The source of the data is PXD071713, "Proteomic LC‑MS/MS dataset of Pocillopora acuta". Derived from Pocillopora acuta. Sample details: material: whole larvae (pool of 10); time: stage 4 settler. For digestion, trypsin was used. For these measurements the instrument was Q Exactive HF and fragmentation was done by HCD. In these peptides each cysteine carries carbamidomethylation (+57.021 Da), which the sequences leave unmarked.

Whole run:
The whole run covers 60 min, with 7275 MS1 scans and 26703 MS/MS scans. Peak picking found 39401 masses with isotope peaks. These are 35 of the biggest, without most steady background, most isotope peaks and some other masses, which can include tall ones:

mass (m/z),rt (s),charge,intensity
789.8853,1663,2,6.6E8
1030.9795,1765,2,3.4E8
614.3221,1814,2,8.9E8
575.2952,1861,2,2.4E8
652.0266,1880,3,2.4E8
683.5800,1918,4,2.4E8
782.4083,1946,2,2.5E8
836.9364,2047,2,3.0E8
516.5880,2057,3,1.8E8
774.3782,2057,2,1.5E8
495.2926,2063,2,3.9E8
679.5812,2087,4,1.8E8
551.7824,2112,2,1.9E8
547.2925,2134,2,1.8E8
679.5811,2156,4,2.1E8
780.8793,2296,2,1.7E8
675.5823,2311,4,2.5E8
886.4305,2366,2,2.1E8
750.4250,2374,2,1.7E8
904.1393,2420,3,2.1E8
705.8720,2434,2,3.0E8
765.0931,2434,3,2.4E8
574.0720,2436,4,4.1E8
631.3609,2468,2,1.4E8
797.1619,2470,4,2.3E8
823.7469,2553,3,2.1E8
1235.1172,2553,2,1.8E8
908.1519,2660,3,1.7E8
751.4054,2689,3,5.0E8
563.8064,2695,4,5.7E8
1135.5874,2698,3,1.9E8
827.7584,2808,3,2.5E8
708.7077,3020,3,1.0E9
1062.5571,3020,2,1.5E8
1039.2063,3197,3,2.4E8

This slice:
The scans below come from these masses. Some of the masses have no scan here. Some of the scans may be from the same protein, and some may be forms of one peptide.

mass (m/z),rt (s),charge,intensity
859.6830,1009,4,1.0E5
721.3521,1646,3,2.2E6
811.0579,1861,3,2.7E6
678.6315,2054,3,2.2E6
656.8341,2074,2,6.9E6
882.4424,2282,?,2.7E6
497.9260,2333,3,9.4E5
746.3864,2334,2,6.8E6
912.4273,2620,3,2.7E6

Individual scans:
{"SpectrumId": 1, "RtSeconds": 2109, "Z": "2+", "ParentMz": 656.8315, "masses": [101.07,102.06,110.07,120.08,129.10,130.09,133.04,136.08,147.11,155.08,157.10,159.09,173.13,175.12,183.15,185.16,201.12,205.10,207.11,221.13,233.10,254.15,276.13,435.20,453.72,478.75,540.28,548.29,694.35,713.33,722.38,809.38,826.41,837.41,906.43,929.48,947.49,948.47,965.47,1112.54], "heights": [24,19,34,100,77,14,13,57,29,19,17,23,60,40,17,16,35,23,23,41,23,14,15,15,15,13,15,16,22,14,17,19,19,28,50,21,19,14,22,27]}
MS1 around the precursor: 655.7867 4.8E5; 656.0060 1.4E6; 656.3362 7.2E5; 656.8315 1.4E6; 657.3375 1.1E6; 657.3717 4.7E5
Assignment: TVFQDTEGIFR
Confidence in the match: very strong, 99%
Protein: Bcl-2 homologous antagonist/killer (pdam_00002763, A0A3M6TTF2, Pocillopora damicornis)
Annotated peaks: 175.12 is y1; 722.38 is y6; 837.41 is y7; 965.47 is y8; 1112.54 is y9; 201.12 is b2; 173.13 is a2; 101.07 is Imm-Q; 102.06 is Imm-E; 120.08 is Imm-F
Further peaks fit a co-eluting peptide: QGYRVELTIPDYNLER [z=3] - 694.35 is y5; 809.38 is y6; 906.43 is y7; 947.49 is b8

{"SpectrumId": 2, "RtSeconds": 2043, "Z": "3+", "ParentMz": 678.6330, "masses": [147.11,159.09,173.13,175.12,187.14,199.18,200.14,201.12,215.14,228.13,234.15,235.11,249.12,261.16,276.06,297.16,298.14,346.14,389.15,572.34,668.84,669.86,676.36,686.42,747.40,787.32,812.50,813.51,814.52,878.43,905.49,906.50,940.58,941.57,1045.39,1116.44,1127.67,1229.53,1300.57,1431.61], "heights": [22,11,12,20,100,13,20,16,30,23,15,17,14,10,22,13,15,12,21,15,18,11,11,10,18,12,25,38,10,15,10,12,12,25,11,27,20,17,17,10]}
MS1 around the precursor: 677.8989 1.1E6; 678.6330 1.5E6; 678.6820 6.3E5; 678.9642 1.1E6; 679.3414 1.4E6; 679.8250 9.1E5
Assignment: TIDCLMALAEEHEGDDSK
Confidence in the match: very strong, 99%
Protein: Golgi apparatus protein 1 (PMEA_00029127, A0AAU9W1I3, Pocillopora meandrina)
Annotated peaks: 147.11 is y1; 234.15 is y2; 787.32 is y7; 1045.39 is y9; 1116.44 is y10; 1229.53 is y11; 1300.57 is y12; 1431.61 is y13; 215.14 is b2; 187.14 is a2; 389.15 is internal IDC

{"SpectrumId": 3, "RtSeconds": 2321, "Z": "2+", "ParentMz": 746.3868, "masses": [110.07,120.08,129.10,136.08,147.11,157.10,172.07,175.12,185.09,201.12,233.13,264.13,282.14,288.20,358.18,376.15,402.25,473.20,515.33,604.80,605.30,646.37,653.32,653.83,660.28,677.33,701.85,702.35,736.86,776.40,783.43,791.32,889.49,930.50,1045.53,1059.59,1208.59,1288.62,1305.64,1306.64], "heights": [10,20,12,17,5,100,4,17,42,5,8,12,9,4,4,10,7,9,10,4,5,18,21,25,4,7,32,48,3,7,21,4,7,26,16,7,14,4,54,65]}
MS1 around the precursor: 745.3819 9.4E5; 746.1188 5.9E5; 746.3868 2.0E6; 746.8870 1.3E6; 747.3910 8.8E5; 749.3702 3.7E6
Assignment: GNNFGLLVCLQEK
Confidence in the match: strong, 90%
Protein: Golgi apparatus protein 1 (PMEA_00029127, A0AAU9W1I3, Pocillopora meandrina)
Annotated peaks: 147.11 is y1; 677.33 is y5; 776.40 is y6; 889.49 is y7; 1059.59 is y9; 172.07 is b2; 129.10 is y1-H2O; 120.08 is Imm-F

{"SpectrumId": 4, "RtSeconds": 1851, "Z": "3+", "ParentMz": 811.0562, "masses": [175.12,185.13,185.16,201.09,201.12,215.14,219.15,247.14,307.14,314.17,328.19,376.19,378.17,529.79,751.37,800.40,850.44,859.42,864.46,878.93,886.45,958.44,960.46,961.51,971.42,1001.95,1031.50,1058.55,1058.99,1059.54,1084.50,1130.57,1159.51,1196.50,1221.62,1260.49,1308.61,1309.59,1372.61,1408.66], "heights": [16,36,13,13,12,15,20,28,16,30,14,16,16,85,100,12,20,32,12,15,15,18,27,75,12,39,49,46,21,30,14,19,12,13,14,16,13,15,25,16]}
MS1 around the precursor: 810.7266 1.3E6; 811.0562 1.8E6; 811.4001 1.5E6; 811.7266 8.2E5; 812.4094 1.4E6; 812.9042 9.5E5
Assignment: LM[Oxidation]DDLHTELSSNPPLPGSYTAR picked at isotope +1
Confidence in the match: strong, 90%
Protein: Staphylococcal nuclease domain-containing protein 1 (pdam_00009938, A0A3M6UTC4, Pocillopora damicornis)
Annotated peaks: 175.12 is y1; 751.37 is y7; 376.19 is y7++; 864.46 is y8; 961.51 is y9; 1058.55 is y10; 529.79 is y10++; 971.42 is b8; 1084.50 is b9; 1372.61 is b12; 1308.61 is b12-CH4SO

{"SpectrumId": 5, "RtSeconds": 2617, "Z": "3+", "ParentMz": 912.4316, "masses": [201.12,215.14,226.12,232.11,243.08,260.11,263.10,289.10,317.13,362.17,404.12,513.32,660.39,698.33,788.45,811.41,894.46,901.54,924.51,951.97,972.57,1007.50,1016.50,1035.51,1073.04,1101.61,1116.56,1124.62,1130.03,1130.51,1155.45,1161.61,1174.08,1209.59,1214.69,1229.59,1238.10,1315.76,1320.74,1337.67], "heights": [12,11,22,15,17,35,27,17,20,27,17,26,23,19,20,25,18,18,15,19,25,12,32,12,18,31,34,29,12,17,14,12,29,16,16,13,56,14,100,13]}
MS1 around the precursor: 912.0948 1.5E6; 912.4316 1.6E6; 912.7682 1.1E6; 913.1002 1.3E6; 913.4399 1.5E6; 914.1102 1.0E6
Assignment: VCGADSLEDQDSHPVSLILSCLYR picked at isotope +1
Confidence in the match: very strong, 99%
Protein: Golgi apparatus protein 1 (PMEA_00029127, A0AAU9W1I3, Pocillopora meandrina)
Annotated peaks: 698.33 is y5; 811.41 is y6; 924.51 is y7; 1124.62 is y9; 1320.74 is y11; 894.46 is y15++; 951.97 is y16++; 1016.50 is y17++; 1073.04 is y18++; 1116.56 is y19++; 1174.08 is y20++; 1209.59 is y21++; 1238.10 is y22++; 260.11 is b2; 317.13 is b3; 1007.50 is y17-H2O++; 1229.59 is y22-NH3++; 232.11 is a2; 201.12 is internal SL; 289.10 is internal CGA; 404.12 is internal CGAD

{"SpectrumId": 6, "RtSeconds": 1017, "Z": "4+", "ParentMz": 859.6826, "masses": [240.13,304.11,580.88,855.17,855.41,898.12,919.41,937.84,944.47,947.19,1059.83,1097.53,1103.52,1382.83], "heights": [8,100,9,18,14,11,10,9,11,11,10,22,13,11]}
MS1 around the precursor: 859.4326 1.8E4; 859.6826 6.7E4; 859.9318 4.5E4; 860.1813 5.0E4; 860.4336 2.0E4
Assignment: no reliable match

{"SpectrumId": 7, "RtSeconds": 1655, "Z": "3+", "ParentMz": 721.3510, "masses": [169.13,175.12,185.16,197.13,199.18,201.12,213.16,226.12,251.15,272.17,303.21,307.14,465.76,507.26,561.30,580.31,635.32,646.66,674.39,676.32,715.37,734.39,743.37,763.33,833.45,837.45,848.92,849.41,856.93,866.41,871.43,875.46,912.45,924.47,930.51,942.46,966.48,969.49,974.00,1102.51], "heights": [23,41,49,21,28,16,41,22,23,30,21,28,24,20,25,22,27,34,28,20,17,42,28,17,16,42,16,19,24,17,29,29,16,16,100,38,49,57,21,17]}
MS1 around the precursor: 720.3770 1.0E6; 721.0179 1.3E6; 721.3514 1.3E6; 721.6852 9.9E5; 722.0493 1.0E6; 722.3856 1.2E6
Assignment: IDHTLYQACEPVVQTVCK picked at isotope +1
Confidence in the match: very strong, 99%
Protein: Golgi apparatus protein 1 (PMEA_00029127, A0AAU9W1I3, Pocillopora meandrina)
Annotated peaks: 307.14 is y2; 507.26 is y4; 635.32 is y5; 734.39 is y6; 833.45 is y7; 930.51 is y8; 465.76 is y8++; 580.31 is b5; 743.37 is b6; 871.43 is b7; 942.46 is b8; 1102.51 is b9; 924.47 is b8-H2O; 201.12 is a2; 715.37 is a6

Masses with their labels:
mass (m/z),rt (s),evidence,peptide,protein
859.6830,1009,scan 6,unlabelled,-
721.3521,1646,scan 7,IDHTLYQACEPVVQTVCK picked at isotope +1,Golgi apparatus protein 1 (A0AAU9W1I3)
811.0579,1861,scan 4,LM[Oxidation]DDLHTELSSNPPLPGSYTAR picked at isotope +1,Staphylococcal nuclease domain-containing protein 1 (A0A3M6UTC4)
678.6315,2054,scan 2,TIDCLMALAEEHEGDDSK,Golgi apparatus protein 1 (A0AAU9W1I3)
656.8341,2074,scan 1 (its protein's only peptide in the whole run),TVFQDTEGIFR,Bcl-2 homologous antagonist/killer (A0A3M6TTF2) (rests on one peptide)
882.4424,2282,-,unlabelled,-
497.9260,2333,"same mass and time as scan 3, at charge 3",GNNFGLLVCLQEK,Golgi apparatus protein 1 (A0AAU9W1I3)
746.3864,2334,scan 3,GNNFGLLVCLQEK,Golgi apparatus protein 1 (A0AAU9W1I3)
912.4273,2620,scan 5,VCGADSLEDQDSHPVSLILSCLYR picked at isotope +1,Golgi apparatus protein 1 (A0AAU9W1I3)

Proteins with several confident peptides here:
- Scans 2, 3, 5 and 7: 4 peptides of Golgi apparatus protein 1 (PMEA_00029127, A0AAU9W1I3, Pocillopora meandrina). These scans cover residues 43-55, 363-380, 404-421 and 481-504 of its 1075 residues.